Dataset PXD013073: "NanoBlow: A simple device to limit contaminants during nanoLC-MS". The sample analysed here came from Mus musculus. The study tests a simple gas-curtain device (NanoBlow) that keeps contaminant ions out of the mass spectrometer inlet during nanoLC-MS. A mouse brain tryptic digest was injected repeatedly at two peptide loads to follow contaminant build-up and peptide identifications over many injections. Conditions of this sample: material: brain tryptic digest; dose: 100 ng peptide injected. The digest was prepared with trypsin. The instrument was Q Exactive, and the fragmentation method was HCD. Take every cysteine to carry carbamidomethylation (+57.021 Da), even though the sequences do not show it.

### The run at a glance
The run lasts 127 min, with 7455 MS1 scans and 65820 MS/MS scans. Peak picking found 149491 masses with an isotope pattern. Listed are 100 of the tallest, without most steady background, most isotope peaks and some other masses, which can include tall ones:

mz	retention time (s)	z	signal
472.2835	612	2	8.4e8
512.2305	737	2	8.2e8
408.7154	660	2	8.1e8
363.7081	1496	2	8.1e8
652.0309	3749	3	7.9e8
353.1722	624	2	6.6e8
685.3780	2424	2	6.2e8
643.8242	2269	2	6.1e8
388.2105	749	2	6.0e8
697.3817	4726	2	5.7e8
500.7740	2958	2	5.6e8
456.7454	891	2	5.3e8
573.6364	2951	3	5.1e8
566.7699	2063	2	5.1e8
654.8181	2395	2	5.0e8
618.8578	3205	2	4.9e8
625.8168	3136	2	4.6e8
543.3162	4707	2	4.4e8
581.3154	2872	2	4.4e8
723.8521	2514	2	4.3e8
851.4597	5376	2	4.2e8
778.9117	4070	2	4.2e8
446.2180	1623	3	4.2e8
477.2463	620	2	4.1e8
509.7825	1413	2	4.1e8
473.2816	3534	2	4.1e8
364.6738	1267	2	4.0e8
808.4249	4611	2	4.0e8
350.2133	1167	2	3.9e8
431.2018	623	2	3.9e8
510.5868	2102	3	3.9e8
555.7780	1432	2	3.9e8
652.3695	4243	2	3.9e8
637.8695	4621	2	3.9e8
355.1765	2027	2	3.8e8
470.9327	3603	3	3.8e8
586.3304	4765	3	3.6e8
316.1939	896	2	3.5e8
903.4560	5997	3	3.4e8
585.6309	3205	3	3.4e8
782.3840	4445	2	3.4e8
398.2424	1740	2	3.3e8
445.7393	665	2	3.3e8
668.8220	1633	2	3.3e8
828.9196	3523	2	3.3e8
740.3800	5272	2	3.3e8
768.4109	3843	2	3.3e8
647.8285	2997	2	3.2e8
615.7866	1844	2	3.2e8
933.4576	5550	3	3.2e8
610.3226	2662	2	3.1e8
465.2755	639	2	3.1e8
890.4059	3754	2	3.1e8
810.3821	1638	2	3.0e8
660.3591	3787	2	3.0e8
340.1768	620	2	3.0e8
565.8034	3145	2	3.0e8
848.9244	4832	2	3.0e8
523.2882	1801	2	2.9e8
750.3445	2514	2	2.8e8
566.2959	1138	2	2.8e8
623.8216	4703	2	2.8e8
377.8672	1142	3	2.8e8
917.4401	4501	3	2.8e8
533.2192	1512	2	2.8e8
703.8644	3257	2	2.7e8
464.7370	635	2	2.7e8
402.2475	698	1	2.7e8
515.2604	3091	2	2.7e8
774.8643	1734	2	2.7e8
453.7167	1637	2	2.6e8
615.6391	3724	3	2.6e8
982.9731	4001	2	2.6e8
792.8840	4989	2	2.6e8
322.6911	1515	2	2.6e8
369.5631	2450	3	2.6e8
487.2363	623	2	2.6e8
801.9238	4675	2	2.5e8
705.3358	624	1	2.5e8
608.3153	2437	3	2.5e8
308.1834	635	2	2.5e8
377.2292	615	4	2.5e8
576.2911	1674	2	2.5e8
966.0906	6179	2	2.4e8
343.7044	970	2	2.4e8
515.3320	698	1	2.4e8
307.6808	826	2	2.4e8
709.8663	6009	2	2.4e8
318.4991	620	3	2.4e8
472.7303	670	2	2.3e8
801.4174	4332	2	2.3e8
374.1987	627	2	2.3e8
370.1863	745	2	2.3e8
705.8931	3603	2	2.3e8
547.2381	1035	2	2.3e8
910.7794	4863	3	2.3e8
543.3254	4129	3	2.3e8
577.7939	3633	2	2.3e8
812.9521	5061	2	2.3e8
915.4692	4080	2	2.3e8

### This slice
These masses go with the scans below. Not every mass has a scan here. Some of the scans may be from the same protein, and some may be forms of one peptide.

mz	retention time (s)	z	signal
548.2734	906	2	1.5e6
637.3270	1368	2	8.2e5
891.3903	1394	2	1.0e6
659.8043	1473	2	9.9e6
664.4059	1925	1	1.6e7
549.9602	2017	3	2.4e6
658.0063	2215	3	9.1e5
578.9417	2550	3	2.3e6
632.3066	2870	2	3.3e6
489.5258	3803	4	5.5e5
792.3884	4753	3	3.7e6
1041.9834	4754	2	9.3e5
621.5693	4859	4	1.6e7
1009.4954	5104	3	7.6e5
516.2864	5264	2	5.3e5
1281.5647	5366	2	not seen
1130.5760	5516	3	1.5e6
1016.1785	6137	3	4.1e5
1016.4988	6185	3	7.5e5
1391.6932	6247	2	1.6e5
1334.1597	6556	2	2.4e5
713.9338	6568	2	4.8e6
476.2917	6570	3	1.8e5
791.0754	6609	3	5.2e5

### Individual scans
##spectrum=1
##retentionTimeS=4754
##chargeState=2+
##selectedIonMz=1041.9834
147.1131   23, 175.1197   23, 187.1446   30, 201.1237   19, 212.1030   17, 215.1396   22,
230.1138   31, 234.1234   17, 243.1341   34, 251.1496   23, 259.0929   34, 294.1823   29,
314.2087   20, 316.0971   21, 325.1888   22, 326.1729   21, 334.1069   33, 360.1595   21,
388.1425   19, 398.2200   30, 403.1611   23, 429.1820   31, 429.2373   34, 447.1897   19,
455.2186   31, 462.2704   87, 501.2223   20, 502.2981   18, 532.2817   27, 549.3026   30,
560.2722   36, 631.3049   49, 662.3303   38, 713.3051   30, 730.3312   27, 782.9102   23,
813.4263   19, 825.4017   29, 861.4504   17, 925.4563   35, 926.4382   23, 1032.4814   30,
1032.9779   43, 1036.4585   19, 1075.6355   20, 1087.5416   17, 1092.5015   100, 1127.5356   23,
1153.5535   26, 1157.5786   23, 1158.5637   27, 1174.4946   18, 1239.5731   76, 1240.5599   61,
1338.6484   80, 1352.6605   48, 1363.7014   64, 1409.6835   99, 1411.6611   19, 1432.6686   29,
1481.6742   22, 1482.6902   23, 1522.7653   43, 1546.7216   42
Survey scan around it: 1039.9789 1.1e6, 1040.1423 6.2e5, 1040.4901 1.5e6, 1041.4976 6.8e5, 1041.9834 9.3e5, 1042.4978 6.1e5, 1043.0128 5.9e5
Peak identities:
147.1131 → y1 +K
294.1823 → y2 +F
462.2704 → y4 +PA
549.3026 → y5 +S
1092.5015 → y10
1239.5731 → y11 +F
1352.6605 → y12 +L
1481.6742 → y13 +E
230.1138 → b2 +QT
730.3312 → b6
532.2817 → y5-NH3
212.1030 → b2-H2O
325.1888 → b3-H2O
326.1729 → b3-NH3
455.2186 → b4-NH3
713.3051 → b6-NH3
825.4017 → b7-H2O
1032.4814 → precursor-H2O²⁺
1032.9779 → precursor-NH3²⁺
501.2223 → LEEE internal
1482.6902 → y13 13C
Peptide call: QTLEEELFGNNEESPAFK picked at isotope +1, 0.90
Source protein: Rap1 GTPase-activating protein 2 (Rap1gap2, Q5SVL6)

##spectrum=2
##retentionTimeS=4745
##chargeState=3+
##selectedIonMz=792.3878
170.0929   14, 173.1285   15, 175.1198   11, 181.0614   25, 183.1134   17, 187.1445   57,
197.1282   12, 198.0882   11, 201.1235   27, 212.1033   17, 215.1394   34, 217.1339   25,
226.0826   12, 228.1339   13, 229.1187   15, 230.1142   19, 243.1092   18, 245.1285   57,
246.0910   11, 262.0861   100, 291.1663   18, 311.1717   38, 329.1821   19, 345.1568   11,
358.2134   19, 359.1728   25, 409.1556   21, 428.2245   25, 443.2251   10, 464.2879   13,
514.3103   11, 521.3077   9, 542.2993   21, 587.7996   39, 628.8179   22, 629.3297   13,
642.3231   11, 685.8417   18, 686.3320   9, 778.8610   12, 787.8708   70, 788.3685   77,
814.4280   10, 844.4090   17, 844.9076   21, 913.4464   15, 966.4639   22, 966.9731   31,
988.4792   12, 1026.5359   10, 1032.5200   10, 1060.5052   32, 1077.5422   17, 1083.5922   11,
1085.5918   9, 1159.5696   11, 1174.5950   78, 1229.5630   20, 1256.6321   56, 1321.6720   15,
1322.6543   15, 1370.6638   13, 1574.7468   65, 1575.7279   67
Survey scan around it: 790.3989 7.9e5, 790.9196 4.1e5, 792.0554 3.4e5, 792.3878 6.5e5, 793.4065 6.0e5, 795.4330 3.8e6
Peak identities:
291.1663 → y3 +GSK
428.2245 → y4 +H
814.4280 → y7 +CLL
1229.5630 → y11
1574.7468 → y14 +PTF
787.8708 → y14²⁺
844.4090 → y15²⁺ +I
966.4639 → y17²⁺ +PF
201.1235 → b2 +VT
329.1821 → b3 +Q
443.2251 → b4 +N
778.8610 → y14-H2O²⁺
183.1134 → b2-H2O
311.1717 → b3-H2O
173.1285 → a2
358.2134 → PFI internal
359.1728 → NPF internal
788.3685 → y14²⁺ 13C
844.9076 → y15²⁺ 13C
966.9731 → y17²⁺ 13C
Peptide call: VTQNPFIPTFGDDQCLLHGSK picked at isotope +1, 0.85
Source protein: Glutamate receptor ionotropic, NMDA 2B (Grin2b, Q01097)

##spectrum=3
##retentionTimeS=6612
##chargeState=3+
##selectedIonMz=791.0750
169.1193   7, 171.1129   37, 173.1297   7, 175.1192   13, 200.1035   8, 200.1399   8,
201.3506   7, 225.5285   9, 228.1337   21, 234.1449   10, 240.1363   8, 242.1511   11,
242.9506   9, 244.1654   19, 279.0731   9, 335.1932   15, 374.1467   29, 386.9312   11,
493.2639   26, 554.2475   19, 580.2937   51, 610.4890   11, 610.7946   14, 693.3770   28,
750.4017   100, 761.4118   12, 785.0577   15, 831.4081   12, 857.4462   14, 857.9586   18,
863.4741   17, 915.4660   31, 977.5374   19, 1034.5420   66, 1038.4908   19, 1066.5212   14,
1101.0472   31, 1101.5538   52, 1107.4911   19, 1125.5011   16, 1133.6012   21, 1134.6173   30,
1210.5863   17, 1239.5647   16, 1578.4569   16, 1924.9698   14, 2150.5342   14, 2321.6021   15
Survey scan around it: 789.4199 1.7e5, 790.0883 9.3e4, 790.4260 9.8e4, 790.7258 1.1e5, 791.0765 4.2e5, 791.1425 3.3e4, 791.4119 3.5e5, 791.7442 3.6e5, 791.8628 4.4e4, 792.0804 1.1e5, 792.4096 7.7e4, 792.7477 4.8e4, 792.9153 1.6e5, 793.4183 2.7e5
Peak identities:
234.1449 → y2 +SK
335.1932 → y3 +T
493.2639 → y5 +GT
580.2937 → y6 +S
693.3770 → y7 +I
750.4017 → y8 +G
863.4741 → y9 +L
977.5374 → y10 +N
1034.5420 → y11 +G
1133.6012 → y12 +V
1101.0472 → y23²⁺
171.1129 → b2 +GL
228.1337 → b3 +G
1125.5011 → b12
1107.4911 → b12-H2O
200.1399 → a3
785.0577 → precursor-H2O³⁺
1101.5538 → y23²⁺ 13C
Peptide call: GLGSDLDSSLASLVGNLGISGTTSK, carrying a sodium ion in place of a proton (+21.982 Da) at an undetermined site, 0.90
Source protein: Clathrin coat assembly protein AP180 (Snap91, Q61548)

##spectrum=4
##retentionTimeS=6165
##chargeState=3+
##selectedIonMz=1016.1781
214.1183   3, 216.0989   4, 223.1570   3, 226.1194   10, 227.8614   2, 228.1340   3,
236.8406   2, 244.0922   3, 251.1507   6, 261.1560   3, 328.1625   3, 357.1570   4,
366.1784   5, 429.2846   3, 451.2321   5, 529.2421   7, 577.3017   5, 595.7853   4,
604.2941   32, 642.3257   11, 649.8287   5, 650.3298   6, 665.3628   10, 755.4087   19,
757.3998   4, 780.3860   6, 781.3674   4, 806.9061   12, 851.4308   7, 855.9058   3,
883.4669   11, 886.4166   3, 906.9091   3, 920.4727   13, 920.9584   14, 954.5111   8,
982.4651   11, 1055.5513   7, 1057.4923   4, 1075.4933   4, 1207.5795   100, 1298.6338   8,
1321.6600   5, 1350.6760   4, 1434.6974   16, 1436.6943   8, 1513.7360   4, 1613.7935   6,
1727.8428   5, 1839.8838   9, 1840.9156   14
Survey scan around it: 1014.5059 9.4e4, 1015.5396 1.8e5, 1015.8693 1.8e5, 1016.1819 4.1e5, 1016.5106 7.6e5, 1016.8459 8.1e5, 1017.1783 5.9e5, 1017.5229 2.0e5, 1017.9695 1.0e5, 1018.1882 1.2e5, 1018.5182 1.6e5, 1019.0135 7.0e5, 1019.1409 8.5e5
Peak identities:
451.2321 → y3 +FER
226.1194 → y3²⁺
665.3628 → y5 +TL
780.3860 → y6 +D
851.4308 → y7 +A
982.4651 → y8 +M
1207.5795 → y10 +PQ
604.2941 → y10²⁺
1434.6974 → y12 +NI
251.1507 → b2 +HL
366.1784 → b3 +D
529.2421 → b4 +Y
642.3257 → b5 +L
755.4087 → b6 +I
883.4669 → b7 +Q
954.5111 → b8 +A
1055.5513 → b9 +T
1298.6338 → b11 +NE
649.8287 → b11²⁺
1513.7360 → b13 +TN
806.9061 → b14²⁺ +V
920.4727 → b16²⁺ +NI
1436.6943 → b25²⁺
595.7853 → y10-NH3²⁺
223.1570 → a2
214.1183 → NV internal
216.0989 → TN internal
228.1340 → NI internal
244.0922 → NE internal
328.1625 → NVN internal
357.1570 → PQM internal
650.3298 → b11²⁺ 13C
Peptide call: HLDYLIQATNETNVNIPQMADTLFER, 0.99
Source protein: Clathrin coat assembly protein AP180 (Snap91, Q61548)

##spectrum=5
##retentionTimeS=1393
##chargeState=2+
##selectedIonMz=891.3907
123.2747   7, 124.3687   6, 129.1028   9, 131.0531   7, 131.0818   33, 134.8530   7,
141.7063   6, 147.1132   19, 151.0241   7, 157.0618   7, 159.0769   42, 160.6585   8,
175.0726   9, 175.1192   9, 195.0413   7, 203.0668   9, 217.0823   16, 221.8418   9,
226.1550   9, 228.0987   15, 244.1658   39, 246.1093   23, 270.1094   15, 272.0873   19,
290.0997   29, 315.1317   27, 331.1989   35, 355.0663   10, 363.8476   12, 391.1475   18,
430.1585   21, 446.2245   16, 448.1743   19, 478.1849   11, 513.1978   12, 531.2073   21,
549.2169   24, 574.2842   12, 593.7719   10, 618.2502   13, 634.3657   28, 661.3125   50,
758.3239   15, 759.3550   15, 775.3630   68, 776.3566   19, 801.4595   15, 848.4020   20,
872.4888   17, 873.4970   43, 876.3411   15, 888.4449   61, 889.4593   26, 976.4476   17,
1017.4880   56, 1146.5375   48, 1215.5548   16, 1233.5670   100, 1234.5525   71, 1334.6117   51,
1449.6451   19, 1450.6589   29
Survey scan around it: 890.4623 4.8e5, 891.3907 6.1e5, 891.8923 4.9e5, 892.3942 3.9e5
Peak identities:
147.1132 → y1 +K
244.1658 → y2 +P
331.1989 → y3 +S
446.2245 → y4 +D
574.2842 → y5 +Q
661.3125 → y6 +S
775.3630 → y7 +N
888.4449 → y8 +L
1017.4880 → y9 +E
1146.5375 → y10 +E
1233.5670 → y11 +S
1334.6117 → y12 +T
1449.6451 → y13 +D
159.0769 → b2 +SA
246.1093 → b3 +S
448.1743 → b5 +SD
549.2169 → b6 +T
129.1028 → y1-H2O
226.1550 → y2-H2O
1215.5548 → y11-H2O
228.0987 → b3-H2O
315.1317 → b4-H2O
430.1585 → b5-H2O
531.2073 → b6-H2O
131.0818 → a2
157.0618 → SS-H2O internal
175.0726 → SS internal
203.0668 → SD internal
217.0823 → DT internal
272.0873 → SSD-H2O internal
290.0997 → SSD internal
391.1475 → SSDT internal
1450.6589 → y13 13C
Peptide call: SASSDTSEELNSQDSPK, 0.99
Source protein: Na(+)/H(+) exchange regulatory cofactor NHE-RF1 (Nherf1, P70441)

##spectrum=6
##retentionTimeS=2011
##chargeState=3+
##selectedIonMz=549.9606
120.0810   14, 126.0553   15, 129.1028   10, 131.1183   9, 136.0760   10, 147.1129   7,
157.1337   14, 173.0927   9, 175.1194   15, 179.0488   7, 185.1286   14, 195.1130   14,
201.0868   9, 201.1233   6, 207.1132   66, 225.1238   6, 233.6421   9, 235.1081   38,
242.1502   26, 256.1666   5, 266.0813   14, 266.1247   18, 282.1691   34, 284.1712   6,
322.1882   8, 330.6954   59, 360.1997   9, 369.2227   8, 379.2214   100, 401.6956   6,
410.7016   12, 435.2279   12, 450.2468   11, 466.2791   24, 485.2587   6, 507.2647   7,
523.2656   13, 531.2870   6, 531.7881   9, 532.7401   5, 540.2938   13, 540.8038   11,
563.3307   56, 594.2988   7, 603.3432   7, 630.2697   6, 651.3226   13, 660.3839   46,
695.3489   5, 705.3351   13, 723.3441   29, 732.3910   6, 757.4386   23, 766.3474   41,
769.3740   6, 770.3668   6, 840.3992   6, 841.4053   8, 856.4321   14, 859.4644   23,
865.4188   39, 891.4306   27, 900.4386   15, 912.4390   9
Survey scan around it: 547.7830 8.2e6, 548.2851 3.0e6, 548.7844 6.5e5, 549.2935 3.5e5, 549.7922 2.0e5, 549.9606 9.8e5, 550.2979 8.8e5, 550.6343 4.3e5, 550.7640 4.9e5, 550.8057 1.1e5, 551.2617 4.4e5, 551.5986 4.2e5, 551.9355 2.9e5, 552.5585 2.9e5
Peak identities:
175.1194 → y1 +R
369.2227 → y3 +PP
466.2791 → y4 +P
233.6421 → y4²⁺
563.3307 → y5 +P
282.1691 → y5²⁺
660.3839 → y6 +P
330.6954 → y6²⁺
757.4386 → y7 +P
379.2214 → y7²⁺
266.1247 → b3 +AGH
450.2468 → b5 +LA
507.2647 → b6 +G
594.2988 → b7 +S
723.3441 → b8 +E
410.7016 → b9²⁺ +P
891.4306 → b10 +A
705.3351 → b8-H2O
401.6956 → b9-H2O²⁺
695.3489 → a8
157.1337 → LA-CO internal
185.1286 → LA internal
195.1130 → PP internal
242.1502 → LAG internal
322.1882 → HLA internal
Peptide call: AGHLAGSEPAPPPPPPR, 0.99
Source protein: Catenin delta-2 (Ctnnd2, O35927)
Probable co-eluting peptide: SFVDQYGQR (2+), giving b2 235.1081, y3 360.1997, y4 523.2656, y5 651.3226, y6 766.3474, y7 865.4188

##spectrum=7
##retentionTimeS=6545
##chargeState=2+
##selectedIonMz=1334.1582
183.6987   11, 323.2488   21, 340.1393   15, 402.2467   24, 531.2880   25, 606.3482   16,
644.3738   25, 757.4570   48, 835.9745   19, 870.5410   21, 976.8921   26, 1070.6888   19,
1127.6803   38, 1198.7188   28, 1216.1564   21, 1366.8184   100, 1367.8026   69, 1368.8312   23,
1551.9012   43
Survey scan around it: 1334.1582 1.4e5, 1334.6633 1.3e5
Peak identities:
402.2467 → y3 +NLR
531.2880 → y4 +E
644.3738 → y5 +L
757.4570 → y6 +L
870.5410 → y7 +I
1127.6803 → y10 +GTV
1198.7188 → y11 +A
1366.8184 → y13 +PA
1551.9012 → y15 +AN
Peptide call: CVGPEVENACANPAAGTVILLENLR, 0.90
Source protein: Phosphoglycerate kinase 1 (Pgk1, P09411)

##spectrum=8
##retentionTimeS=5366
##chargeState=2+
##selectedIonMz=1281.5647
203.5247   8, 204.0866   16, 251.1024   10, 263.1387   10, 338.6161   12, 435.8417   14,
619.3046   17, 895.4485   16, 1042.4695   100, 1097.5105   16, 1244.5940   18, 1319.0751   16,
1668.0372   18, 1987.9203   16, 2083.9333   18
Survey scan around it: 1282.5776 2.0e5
Peak identities:
619.3046 → y5
895.4485 → y7 +YI
1097.5105 → y9 +SD
1244.5940 → y10 +F
2083.9333 → y17
1042.4695 → y17²⁺
251.1024 → b2 +SY
Peptide call: SYNNPPCEENLFSDYISEVER, 0.90
Source protein: Glutamate receptor ionotropic, NMDA 2B (Grin2b, Q01097)

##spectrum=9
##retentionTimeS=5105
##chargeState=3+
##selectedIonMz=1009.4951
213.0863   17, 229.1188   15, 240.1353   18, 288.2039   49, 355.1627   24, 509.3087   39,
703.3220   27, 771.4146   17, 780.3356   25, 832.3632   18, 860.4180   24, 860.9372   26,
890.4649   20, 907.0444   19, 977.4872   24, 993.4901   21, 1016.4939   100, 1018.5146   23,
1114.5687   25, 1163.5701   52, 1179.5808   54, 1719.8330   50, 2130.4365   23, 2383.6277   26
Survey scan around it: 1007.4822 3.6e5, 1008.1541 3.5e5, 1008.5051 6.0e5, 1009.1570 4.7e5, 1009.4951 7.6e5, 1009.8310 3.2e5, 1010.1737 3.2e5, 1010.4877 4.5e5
Peak identities:
977.4872 → y10
1179.5808 → y12 +TT
1719.8330 → y18
860.4180 → y18²⁺
1114.5687 → y24²⁺
240.1353 → PAA internal
355.1627 → PAAD internal
509.3087 → PALAGV internal
Peptide call: DSLYTSMPALAGVPAADSVTTSTQTEAAAAK picked at isotope +1, 0.60
Source protein: Adhesion G protein-coupled receptor L3 (Adgrl3, Q80TS3), if the peptide is right

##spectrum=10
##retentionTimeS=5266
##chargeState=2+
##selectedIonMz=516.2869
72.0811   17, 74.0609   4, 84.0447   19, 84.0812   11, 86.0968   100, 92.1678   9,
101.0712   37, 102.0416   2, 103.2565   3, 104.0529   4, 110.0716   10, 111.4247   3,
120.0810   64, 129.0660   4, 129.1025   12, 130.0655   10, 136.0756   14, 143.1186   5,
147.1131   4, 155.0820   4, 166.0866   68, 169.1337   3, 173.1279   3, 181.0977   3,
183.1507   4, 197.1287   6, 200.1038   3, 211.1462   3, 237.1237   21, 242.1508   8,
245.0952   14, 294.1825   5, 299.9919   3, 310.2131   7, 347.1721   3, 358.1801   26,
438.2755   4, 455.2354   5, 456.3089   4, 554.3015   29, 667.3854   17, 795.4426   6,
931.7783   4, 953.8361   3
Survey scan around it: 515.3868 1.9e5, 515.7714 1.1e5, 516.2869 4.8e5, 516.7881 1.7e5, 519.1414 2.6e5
Peak identities:
166.0866 → y1 +F
237.1237 → y2 +A
245.0952 → b2 +M[+15.9949]P
358.1801 → b3 +I
455.2354 → b4 +P
554.3015 → b5 +V
667.3854 → b6 +I
795.4426 → b7 +Q
347.1721 → y3-H2O
181.0977 → b2-CH4SO
294.1825 → b3-CH4SO
169.1337 → PV-CO internal
183.1507 → PI-CO internal
197.1287 → PV internal
200.1038 → QA internal
211.1462 → PI internal
242.1508 → IQ internal
310.2131 → IPV internal
72.0811 → Imm-V
84.0447 → Imm-Q-NH3
86.0968 → Imm-L/I
101.0712 → Imm-Q
104.0529 → Imm-M
120.0810 → Imm-F
Peptide call: M[+15.9949]PIPVIQAF, 0.95
Source protein: Fumarate hydratase, mitochondrial (Fh, P97807)

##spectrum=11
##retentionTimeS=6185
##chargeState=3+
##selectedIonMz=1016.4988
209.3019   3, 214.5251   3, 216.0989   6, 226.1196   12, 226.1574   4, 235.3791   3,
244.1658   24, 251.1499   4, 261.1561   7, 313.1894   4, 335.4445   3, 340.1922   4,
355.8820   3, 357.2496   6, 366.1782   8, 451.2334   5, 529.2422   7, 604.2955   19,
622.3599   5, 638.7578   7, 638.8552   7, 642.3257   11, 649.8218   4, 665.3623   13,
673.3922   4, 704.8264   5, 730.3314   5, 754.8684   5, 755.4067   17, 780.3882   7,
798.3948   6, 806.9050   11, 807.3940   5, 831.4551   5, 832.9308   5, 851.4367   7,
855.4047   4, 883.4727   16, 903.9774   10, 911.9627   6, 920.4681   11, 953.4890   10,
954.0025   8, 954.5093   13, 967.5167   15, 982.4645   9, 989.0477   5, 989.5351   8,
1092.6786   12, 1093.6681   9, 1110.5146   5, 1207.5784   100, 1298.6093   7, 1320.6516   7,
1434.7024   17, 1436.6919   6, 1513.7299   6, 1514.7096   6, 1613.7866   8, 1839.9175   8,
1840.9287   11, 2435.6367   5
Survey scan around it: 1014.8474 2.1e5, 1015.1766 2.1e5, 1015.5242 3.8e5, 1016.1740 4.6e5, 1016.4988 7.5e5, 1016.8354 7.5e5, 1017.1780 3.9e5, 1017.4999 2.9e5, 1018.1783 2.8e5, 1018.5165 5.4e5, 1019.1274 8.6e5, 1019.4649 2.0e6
Peak identities:
451.2334 → y3 +FER
226.1196 → y3²⁺
665.3623 → y5 +TL
780.3882 → y6 +D
851.4367 → y7 +A
982.4645 → y8 +M
1110.5146 → y9 +Q
1207.5784 → y10 +P
604.2955 → y10²⁺
1320.6516 → y11 +I
1434.7024 → y12 +N
251.1499 → b2 +HL
366.1782 → b3 +D
529.2422 → b4 +Y
642.3257 → b5 +L
755.4067 → b6 +I
883.4727 → b7 +Q
954.5093 → b8 +A
649.8218 → b11²⁺ +TNE
1513.7299 → b13 +TN
806.9050 → b14²⁺ +V
1839.9175 → b16 +NI
920.4681 → b16²⁺
1436.6919 → b25²⁺
798.3948 → b14-NH3²⁺
855.4047 → b15-NH3²⁺
911.9627 → b16-NH3²⁺
216.0989 → TN internal
313.1894 → IQA internal
1840.9287 → b16 13C
Peptide call: HLDYLIQATNETNVNIPQMADTLFER picked at isotope +1, 0.55 / HLDYLIQATNETN[+0.9840]VNIPQMADTLFER, 0.30
Deamidation and a 13C precursor both add about 1 Da.
Source protein: Clathrin coat assembly protein AP180 (Snap91, Q61548)

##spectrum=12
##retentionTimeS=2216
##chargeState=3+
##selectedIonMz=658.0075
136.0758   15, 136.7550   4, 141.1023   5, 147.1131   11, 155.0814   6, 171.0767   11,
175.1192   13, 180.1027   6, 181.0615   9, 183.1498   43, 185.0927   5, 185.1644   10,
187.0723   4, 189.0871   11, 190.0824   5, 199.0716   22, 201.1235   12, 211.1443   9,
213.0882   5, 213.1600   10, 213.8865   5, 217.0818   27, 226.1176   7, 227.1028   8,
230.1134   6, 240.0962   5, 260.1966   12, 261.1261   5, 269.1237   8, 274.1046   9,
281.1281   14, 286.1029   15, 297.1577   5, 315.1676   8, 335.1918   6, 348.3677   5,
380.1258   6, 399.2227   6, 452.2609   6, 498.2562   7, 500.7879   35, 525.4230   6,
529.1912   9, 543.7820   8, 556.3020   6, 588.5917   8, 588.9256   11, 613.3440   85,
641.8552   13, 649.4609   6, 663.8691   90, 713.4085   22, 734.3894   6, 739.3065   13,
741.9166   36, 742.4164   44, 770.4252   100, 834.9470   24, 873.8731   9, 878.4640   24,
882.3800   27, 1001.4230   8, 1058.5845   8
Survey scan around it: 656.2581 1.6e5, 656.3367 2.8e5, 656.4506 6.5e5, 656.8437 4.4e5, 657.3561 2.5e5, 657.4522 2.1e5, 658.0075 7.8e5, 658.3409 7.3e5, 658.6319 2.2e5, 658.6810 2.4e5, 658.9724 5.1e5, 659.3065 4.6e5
Peak identities:
175.1192 → y1 +R
180.1027 → y3²⁺ +SP
452.2609 → y8²⁺
500.7879 → y9²⁺ +P
613.3440 → y11²⁺ +PQ
663.8691 → y12²⁺ +T
713.4085 → y13²⁺ +V
741.9166 → y14²⁺ +G
770.4252 → y15²⁺ +G
834.9470 → y16²⁺ +E
878.4640 → y17²⁺ +S
217.0818 → b2 +ES
556.3020 → y10-NH3²⁺
199.0716 → b2-H2O
286.1029 → b3-H2O
529.1912 → b6-H2O
189.0871 → a2
185.0927 → PS internal
187.0723 → EG internal
201.1235 → VT internal
226.1176 → PQ internal
274.1046 → SEG internal
315.1676 → GGVT internal
742.4164 → y14²⁺ 13C
Peptide call: ESSEGGVTPQPPPRPPSPR, 0.99
Source protein: SH3 and multiple ankyrin repeat domains protein 1 (Shank1, D3YZU1)

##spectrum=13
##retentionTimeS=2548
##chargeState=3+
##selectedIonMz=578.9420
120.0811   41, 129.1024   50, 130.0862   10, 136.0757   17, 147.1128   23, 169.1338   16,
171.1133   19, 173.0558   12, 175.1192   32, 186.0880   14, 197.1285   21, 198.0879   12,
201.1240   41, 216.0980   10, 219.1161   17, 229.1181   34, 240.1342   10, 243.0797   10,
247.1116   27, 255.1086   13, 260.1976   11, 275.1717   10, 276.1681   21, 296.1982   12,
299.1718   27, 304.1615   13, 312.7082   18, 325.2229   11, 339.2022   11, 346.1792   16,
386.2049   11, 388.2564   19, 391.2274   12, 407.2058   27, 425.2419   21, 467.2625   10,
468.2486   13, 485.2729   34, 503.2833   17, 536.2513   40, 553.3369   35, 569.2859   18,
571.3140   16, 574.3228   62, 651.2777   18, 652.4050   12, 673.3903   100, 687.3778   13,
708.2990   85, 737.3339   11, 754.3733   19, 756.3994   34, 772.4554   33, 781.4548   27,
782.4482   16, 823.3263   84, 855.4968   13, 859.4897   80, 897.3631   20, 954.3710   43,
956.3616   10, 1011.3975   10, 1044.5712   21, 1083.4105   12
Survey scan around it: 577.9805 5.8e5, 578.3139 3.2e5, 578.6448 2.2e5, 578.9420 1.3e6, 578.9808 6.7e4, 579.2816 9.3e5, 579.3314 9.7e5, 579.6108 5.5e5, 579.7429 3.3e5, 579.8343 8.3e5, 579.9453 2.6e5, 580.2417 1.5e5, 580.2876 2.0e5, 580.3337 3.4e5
Peak identities:
175.1192 → y1 +R
276.1681 → y2 +T
407.2058 → y3 +M
536.2513 → y4 +E
651.2777 → y5 +D
708.2990 → y6 +G
823.3263 → y7 +D
954.3710 → y8 +M
1083.4105 → y9 +E
229.1181 → b2 +VE
553.3369 → b5 +KPV
652.4050 → b6 +V
781.4548 → b7 +E
391.2274 → b7²⁺
339.2022 → b3-H2O
201.1240 → a2
296.1982 → PVV internal
325.2229 → KPV internal
425.2419 → PVVE internal
Peptide call: VEKPVVEMDGDEMTR, 0.99
Source protein: Isocitrate dehydrogenase [NADP], mitochondrial (Idh2, P54071)

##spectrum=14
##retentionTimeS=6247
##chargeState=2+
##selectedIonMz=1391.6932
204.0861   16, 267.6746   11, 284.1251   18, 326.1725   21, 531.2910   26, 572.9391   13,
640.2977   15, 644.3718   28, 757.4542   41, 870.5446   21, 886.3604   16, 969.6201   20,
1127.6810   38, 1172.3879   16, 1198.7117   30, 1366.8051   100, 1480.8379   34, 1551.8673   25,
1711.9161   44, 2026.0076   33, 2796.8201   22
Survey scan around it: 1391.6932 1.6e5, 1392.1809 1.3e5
Against scan 7, this peptide measures about 115.07 Da heavier. The peaks in common include that scan's y4, y5, y6, y7, y10, y11, y13 and y15.
Peak identities:
531.2910 → y4
644.3718 → y5 +L
757.4542 → y6 +L
870.5446 → y7 +I
969.6201 → y8 +V
1127.6810 → y10 +GT
1198.7117 → y11 +A
1366.8051 → y13 +PA
1480.8379 → y14 +N
1551.8673 → y15 +A
1711.9161 → y16 +C
2026.0076 → y19 +ENA
886.3604 → b8
284.1251 → GPE internal
326.1725 → PEV internal
640.2977 → PEVENA internal
Peptide call: DCVGPEVENACANPAAGTVILLENLR, 0.99
Source protein: Phosphoglycerate kinase 1 (Pgk1, P09411)

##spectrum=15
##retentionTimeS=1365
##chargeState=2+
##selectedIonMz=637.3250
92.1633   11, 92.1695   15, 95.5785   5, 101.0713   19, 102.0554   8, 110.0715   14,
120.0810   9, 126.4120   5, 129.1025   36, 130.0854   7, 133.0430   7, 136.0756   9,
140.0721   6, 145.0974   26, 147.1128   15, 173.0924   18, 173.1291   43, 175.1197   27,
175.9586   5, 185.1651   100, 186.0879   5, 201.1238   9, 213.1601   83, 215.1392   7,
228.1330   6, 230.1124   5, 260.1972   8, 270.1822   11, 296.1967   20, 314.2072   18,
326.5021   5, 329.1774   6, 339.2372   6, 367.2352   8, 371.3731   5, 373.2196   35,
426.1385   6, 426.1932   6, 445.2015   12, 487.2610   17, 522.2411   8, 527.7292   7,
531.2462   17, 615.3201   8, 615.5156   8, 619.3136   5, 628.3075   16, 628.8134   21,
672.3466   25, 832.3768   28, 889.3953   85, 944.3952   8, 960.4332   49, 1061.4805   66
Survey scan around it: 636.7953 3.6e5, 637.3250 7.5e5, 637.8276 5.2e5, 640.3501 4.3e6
Peak identities:
175.1197 → y1 +R
373.2196 → y3 +PT
487.2610 → y4 +N
615.3201 → y5 +Q
672.3466 → y6 +G
832.3768 → y7 +C
889.3953 → y8 +G
445.2015 → y8²⁺
960.4332 → y9 +A
1061.4805 → y10 +T
531.2462 → y10²⁺
213.1601 → b2 +VL
314.2072 → b3 +T
522.2411 → y10-H2O²⁺
296.1967 → b3-H2O
367.2352 → b4-H2O
185.1651 → a2
628.3075 → precursor-H2O²⁺
628.8134 → precursor-NH3²⁺
145.0974 → TA-CO internal
173.0924 → TA internal
186.0879 → GQ internal
215.1392 → LT internal
230.1124 → TAG internal
101.0713 → Imm-Q
133.0430 → Imm-C(cam)
Peptide call: VLTAGCGQNPTR, 0.99
Source protein: Acetyl-CoA acetyltransferase, cytosolic (Acat2, Q8CAY6)

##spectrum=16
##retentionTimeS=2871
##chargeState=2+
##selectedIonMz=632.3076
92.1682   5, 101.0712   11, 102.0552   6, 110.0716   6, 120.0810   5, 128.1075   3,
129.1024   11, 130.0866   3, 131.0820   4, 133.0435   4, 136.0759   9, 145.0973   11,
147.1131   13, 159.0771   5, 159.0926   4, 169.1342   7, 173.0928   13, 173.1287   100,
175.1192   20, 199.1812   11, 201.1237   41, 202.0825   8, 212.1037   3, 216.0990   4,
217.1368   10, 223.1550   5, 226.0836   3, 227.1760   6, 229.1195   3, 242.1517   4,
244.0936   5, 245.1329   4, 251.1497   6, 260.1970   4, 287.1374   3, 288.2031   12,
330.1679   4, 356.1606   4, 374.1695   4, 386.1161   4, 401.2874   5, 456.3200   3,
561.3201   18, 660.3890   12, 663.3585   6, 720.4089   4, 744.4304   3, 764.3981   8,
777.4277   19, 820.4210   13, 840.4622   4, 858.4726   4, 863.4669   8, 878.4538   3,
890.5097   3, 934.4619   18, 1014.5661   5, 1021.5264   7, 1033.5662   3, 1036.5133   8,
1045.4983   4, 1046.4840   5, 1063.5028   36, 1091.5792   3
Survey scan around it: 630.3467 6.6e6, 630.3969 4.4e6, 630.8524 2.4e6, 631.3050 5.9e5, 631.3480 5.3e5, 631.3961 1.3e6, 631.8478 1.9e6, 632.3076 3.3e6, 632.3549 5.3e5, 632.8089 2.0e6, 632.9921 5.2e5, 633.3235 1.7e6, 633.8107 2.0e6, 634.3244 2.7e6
Peak identities:
175.1192 → y1 +R
288.2031 → y2 +L
401.2874 → y3 +I
561.3201 → y4 +C
660.3890 → y5 +V
820.4210 → y6 +C
934.4619 → y7 +N
1063.5028 → y8 +E
201.1237 → b2 +TV
330.1679 → b3 +E
1045.4983 → y8-H2O
1046.4840 → y8-NH3
173.1287 → a2
199.1812 → IL-CO internal
216.0990 → EN-CO internal
226.0836 → EN-H2O internal
227.1760 → IL internal
229.1195 → VE internal
244.0936 → EN internal
102.0552 → Imm-E
133.0435 → Imm-C(cam)
Peptide call: TVENCVCILR, 0.90
Source protein: Catenin delta-2 (Ctnnd2, O35927)

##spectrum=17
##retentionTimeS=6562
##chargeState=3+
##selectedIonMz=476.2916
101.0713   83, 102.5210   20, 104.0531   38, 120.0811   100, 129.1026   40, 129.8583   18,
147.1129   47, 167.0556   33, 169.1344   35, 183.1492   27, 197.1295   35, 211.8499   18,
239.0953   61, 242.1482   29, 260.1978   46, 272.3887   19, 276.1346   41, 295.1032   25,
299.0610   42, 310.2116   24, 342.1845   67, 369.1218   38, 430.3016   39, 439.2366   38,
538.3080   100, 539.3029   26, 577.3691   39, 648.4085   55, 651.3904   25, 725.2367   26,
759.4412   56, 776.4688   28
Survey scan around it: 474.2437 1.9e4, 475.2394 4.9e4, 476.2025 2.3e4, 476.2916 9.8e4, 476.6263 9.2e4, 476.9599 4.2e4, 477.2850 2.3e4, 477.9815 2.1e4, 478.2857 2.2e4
Peak identities:
147.1129 → y1 +K
260.1978 → y2 +L
430.3016 → y4 +GI
577.3691 → y5 +F
648.4085 → y6 +A
776.4688 → y7 +Q
342.1845 → b3 +MPI
439.2366 → b4 +P
538.3080 → b5 +V
651.3904 → b6 +I
129.1026 → y1-H2O
759.4412 → y7-NH3
169.1344 → PV-CO internal
197.1295 → PV internal
242.1482 → IQ internal
276.1346 → AFG internal
310.2116 → IPV internal
101.0713 → Imm-Q
104.0531 → Imm-M
120.0811 → Imm-F
Peptide call: MPIPVIQAFGILK, 0.98
Source protein: Fumarate hydratase, mitochondrial (Fh, P97807)

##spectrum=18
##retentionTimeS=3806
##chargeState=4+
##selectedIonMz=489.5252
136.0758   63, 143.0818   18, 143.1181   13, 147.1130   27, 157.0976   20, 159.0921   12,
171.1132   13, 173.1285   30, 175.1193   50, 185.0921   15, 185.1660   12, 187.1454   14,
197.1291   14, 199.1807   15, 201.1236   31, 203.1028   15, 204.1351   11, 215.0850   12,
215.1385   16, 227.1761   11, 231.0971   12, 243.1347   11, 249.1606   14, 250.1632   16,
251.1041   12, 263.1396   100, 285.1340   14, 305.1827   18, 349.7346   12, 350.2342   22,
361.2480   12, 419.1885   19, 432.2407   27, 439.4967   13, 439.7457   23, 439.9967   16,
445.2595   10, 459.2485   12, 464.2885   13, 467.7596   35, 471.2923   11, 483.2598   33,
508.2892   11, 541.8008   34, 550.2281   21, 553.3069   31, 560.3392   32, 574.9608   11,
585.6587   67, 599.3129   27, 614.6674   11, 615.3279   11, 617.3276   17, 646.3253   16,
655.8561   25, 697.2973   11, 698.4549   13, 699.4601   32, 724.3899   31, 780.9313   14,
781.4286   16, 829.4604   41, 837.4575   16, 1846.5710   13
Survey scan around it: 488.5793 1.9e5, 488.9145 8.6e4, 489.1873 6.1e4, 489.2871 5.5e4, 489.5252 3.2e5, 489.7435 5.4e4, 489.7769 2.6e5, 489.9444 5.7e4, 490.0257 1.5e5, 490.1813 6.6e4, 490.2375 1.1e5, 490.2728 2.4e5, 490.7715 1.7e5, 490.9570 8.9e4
Peak identities:
175.1193 → y1 +R
541.8008 → y9²⁺
599.3129 → y10²⁺ +D
655.8561 → y11²⁺ +L
724.3899 → y12²⁺ +H
483.2598 → y12³⁺
780.9313 → y13²⁺ +I
829.4604 → y14²⁺ +P
553.3069 → y14³⁺
585.6587 → y15³⁺ +P
439.4967 → y15⁴⁺
614.6674 → y16³⁺ +S
201.1236 → b2 +IS
173.1285 → a2
445.2595 → PPIH internal
439.7457 → y15⁴⁺ 13C
439.9967 → y15⁴⁺ 13C2
781.4286 → y13²⁺ 13C
Peptide call: ISPPIHLDSELERPPVR, 0.99
Source protein: Adhesion G protein-coupled receptor L3 (Adgrl3, Q80TS3)

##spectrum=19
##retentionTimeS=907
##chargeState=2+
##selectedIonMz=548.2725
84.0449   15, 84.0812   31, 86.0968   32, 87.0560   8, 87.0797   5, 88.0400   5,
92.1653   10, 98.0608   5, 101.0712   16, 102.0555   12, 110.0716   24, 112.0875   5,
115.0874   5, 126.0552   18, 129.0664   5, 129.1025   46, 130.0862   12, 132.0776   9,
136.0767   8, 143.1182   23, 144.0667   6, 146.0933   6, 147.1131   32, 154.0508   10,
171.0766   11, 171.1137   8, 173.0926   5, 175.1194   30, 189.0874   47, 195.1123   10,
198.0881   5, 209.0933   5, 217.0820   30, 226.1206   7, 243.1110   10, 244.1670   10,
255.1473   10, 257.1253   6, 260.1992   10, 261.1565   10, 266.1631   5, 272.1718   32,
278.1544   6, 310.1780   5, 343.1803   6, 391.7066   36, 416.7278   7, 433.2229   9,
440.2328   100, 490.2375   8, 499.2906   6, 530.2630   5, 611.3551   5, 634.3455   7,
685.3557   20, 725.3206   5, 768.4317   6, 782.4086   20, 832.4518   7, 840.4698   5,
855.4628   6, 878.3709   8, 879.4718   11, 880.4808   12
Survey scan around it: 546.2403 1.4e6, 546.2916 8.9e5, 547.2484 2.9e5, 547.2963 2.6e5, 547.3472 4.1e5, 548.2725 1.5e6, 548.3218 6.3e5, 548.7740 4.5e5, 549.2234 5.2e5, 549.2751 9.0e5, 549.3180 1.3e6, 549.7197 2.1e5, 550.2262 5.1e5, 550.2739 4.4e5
Peak identities:
147.1131 → y1 +K
685.3557 → y7
343.1803 → y7²⁺
782.4086 → y8 +P
391.7066 → y8²⁺
440.2328 → y9²⁺ +P
217.0820 → b2 +SE
129.1025 → y1-H2O
130.0862 → y1-NH3
189.0874 → a2
226.1206 → PAG internal
84.0449 → Imm-E-H2O
84.0812 → Imm-K-NH3
102.0555 → Imm-E
Peptide call: SEPPPAGPSEK, 0.90
Source protein: SH3 and multiple ankyrin repeat domains protein 1 (Shank1, D3YZU1)

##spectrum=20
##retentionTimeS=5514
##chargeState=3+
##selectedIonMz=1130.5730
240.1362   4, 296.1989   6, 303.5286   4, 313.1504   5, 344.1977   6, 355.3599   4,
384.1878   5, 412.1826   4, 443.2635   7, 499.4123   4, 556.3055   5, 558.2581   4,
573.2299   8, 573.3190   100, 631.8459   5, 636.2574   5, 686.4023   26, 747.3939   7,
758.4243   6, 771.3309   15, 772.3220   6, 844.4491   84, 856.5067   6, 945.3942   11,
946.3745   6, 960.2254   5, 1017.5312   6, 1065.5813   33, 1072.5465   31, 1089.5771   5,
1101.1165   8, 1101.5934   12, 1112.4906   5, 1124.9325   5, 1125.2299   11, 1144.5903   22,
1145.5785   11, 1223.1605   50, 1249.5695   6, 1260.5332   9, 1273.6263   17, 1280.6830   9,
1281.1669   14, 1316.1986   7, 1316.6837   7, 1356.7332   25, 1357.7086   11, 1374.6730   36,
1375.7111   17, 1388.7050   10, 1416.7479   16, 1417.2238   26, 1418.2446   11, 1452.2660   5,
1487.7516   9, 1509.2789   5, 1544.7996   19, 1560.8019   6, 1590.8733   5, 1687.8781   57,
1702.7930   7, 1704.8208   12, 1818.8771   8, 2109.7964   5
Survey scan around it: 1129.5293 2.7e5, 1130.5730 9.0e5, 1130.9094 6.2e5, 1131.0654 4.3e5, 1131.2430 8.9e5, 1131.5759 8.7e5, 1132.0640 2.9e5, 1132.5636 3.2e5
Peak identities:
1089.5771 → y13
1356.7332 → y16 +PGI
747.3939 → y17²⁺ +H
1590.8733 → y18 +P
1687.8781 → y19 +P
844.4491 → y19²⁺
1065.5813 → y23²⁺
1101.1165 → y24²⁺ +A
1223.1605 → y26²⁺ +PF
1280.6830 → y27²⁺ +D
1316.1986 → y28²⁺ +A
1416.7479 → y31²⁺ +GGS
1452.2660 → y32²⁺ +A
1509.2789 → y34²⁺ +GG
558.2581 → b7
945.3942 → b12
1260.5332 → b15 +PFA
1702.7930 → b19
1072.5465 → y13-NH3
412.1826 → b5-H2O
313.1504 → PTGG internal
344.1977 → PVF internal
384.1878 → PTGGA internal
Peptide call: SSPTGGAGGSADPFAPVFVPPHPGISGGLGGALSGASR, 0.90
Source protein: SH3 and multiple ankyrin repeat domains protein 1 (Shank1, D3YZU1)

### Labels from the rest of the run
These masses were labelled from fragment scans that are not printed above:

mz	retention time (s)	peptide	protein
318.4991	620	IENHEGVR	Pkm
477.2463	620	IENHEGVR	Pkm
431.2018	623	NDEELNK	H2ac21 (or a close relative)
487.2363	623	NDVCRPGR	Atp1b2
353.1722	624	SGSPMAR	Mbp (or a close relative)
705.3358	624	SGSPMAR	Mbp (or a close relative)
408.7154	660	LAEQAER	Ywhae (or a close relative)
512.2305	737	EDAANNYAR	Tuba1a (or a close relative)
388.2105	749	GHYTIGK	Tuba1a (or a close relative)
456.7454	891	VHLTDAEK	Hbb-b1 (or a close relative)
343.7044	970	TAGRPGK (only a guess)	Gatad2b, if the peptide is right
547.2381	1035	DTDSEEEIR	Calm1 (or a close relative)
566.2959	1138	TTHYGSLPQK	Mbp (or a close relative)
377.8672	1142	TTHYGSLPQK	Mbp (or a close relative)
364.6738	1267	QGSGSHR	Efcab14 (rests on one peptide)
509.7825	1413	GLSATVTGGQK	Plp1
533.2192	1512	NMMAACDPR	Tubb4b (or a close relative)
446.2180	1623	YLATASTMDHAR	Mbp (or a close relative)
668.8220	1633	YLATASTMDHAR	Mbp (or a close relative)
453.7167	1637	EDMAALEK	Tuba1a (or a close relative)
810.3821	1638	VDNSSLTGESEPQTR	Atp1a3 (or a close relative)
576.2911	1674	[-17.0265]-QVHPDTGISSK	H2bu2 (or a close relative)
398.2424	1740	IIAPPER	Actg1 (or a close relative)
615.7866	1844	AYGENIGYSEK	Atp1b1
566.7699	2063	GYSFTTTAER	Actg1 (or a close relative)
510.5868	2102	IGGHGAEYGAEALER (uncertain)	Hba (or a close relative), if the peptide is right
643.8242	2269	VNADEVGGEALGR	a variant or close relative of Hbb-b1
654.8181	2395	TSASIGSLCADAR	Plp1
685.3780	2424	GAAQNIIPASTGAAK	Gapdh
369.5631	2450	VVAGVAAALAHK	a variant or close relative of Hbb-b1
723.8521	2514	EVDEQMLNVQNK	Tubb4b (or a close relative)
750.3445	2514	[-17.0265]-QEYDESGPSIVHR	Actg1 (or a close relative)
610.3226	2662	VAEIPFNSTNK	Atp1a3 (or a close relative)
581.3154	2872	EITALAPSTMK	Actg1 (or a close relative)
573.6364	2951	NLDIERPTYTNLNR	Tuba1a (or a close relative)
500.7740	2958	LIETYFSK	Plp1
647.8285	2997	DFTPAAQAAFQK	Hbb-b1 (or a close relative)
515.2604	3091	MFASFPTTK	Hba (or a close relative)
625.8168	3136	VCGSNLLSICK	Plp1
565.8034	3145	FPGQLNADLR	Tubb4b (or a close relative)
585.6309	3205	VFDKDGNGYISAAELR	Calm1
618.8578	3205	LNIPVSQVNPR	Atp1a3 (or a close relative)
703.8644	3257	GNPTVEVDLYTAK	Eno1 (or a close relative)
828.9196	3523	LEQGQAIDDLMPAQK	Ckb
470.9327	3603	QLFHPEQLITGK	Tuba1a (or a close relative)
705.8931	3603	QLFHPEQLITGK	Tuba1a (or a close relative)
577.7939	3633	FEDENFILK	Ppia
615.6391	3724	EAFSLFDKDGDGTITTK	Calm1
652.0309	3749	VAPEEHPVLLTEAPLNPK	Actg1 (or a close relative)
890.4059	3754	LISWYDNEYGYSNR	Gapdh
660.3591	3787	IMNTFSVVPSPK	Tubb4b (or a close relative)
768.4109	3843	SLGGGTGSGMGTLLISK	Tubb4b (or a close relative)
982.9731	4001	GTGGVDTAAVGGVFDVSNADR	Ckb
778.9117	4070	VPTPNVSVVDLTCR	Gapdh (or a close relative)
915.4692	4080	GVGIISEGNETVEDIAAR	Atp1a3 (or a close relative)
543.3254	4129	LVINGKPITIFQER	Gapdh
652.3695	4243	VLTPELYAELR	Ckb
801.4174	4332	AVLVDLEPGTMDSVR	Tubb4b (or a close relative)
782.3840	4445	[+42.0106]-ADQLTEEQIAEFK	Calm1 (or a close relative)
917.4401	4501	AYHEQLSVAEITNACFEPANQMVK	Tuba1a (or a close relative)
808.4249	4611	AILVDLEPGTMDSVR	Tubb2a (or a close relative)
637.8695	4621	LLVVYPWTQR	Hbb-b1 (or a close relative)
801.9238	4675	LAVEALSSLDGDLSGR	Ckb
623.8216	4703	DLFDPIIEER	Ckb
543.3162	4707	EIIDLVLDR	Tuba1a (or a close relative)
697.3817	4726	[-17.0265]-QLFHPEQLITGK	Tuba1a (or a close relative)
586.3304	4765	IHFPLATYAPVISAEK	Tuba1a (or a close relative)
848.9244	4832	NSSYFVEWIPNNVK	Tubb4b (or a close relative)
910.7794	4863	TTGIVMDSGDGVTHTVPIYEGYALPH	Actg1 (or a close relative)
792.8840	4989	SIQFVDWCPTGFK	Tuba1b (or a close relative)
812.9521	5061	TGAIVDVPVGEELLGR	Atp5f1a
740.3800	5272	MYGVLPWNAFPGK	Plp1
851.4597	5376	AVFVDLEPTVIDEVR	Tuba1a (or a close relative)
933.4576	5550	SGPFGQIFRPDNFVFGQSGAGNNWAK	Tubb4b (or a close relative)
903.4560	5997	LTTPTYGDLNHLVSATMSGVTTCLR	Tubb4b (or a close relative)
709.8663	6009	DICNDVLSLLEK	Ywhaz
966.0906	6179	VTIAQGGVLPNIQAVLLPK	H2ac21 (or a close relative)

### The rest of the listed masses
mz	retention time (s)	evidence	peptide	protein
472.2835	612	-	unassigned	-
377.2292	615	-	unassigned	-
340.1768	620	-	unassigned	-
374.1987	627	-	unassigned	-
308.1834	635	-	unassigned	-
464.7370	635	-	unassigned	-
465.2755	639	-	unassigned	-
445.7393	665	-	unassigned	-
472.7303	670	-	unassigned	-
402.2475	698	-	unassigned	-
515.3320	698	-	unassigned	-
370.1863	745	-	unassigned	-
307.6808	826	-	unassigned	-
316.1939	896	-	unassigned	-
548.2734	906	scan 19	SEPPPAGPSEK	Shank1
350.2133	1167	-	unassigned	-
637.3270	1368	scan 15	VLTAGCGQNPTR	Acat2
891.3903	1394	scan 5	SASSDTSEELNSQDSPK	Nherf1
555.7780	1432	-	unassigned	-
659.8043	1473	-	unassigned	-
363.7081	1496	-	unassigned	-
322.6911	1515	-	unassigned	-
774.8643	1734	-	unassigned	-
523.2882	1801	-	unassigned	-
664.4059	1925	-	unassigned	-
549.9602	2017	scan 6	AGHLAGSEPAPPPPPPR	Ctnnd2
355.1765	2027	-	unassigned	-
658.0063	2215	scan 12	ESSEGGVTPQPPPRPPSPR	Shank1
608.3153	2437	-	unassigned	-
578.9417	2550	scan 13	VEKPVVEMDGDEMTR	Idh2
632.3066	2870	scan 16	TVENCVCILR	Ctnnd2
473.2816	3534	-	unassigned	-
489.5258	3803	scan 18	ISPPIHLDSELERPPVR	Adgrl3
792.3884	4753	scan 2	VTQNPFIPTFGDDQCLLHGSK picked at isotope +1	Grin2b
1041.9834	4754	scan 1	QTLEEELFGNNEESPAFK picked at isotope +1	Rap1gap2
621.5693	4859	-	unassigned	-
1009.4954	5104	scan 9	DSLYTSMPALAGVPAADSVTTSTQTEAAAAK picked at isotope +1 (uncertain)	Adgrl3, if the peptide is right
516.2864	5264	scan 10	M[+15.9949]PIPVIQAF	Fh
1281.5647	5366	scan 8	SYNNPPCEENLFSDYISEVER	Grin2b
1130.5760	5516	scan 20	SSPTGGAGGSADPFAPVFVPPHPGISGGLGGALSGASR	Shank1
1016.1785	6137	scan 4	HLDYLIQATNETNVNIPQMADTLFER	Snap91
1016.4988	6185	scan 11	HLDYLIQATNETNVNIPQMADTLFER picked at isotope +1 (uncertain)	Snap91
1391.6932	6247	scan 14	DCVGPEVENACANPAAGTVILLENLR	Pgk1
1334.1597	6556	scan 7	CVGPEVENACANPAAGTVILLENLR	Pgk1
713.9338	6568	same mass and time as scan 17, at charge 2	MPIPVIQAFGILK	Fh
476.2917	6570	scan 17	MPIPVIQAFGILK	Fh
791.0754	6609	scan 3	GLGSDLDSSLASLVGNLGISGTTSK and a sodium ion in place of a proton (+21.982 Da), position not fixed by the fragments	Snap91

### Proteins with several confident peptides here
- Scans 2 and 8: 2 peptides of Glutamate receptor ionotropic, NMDA 2B (Grin2b, Q01097). These scans cover residues 948-968 and 1380-1400 of its 1482 residues.
- Scans 3, 4 and 11: 2 peptides of Clathrin coat assembly protein AP180 (Snap91, Q61548). These scans cover residues 41-66 and 750-774 of its 901 residues.
- Scans 6 and 16: 2 peptides of Catenin delta-2 (Ctnnd2, O35927). These scans cover residues 210-226 and 757-766 of its 1247 residues.
- Scans 7 and 14: 2 peptides of Phosphoglycerate kinase 1 (Pgk1, P09411). These scans cover residues 98-123 of its 417 residues.
- Scans 10 and 17: 2 peptides of Fumarate hydratase, mitochondrial (Fh, P97807). These scans cover residues 85-97 of its 507 residues.
- Scans 12, 19 and 20: 3 peptides of SH3 and multiple ankyrin repeat domains protein 1 (Shank1, D3YZU1). These scans cover residues 1147-1157, 1370-1388 and 2043-2080 of its 2167 residues.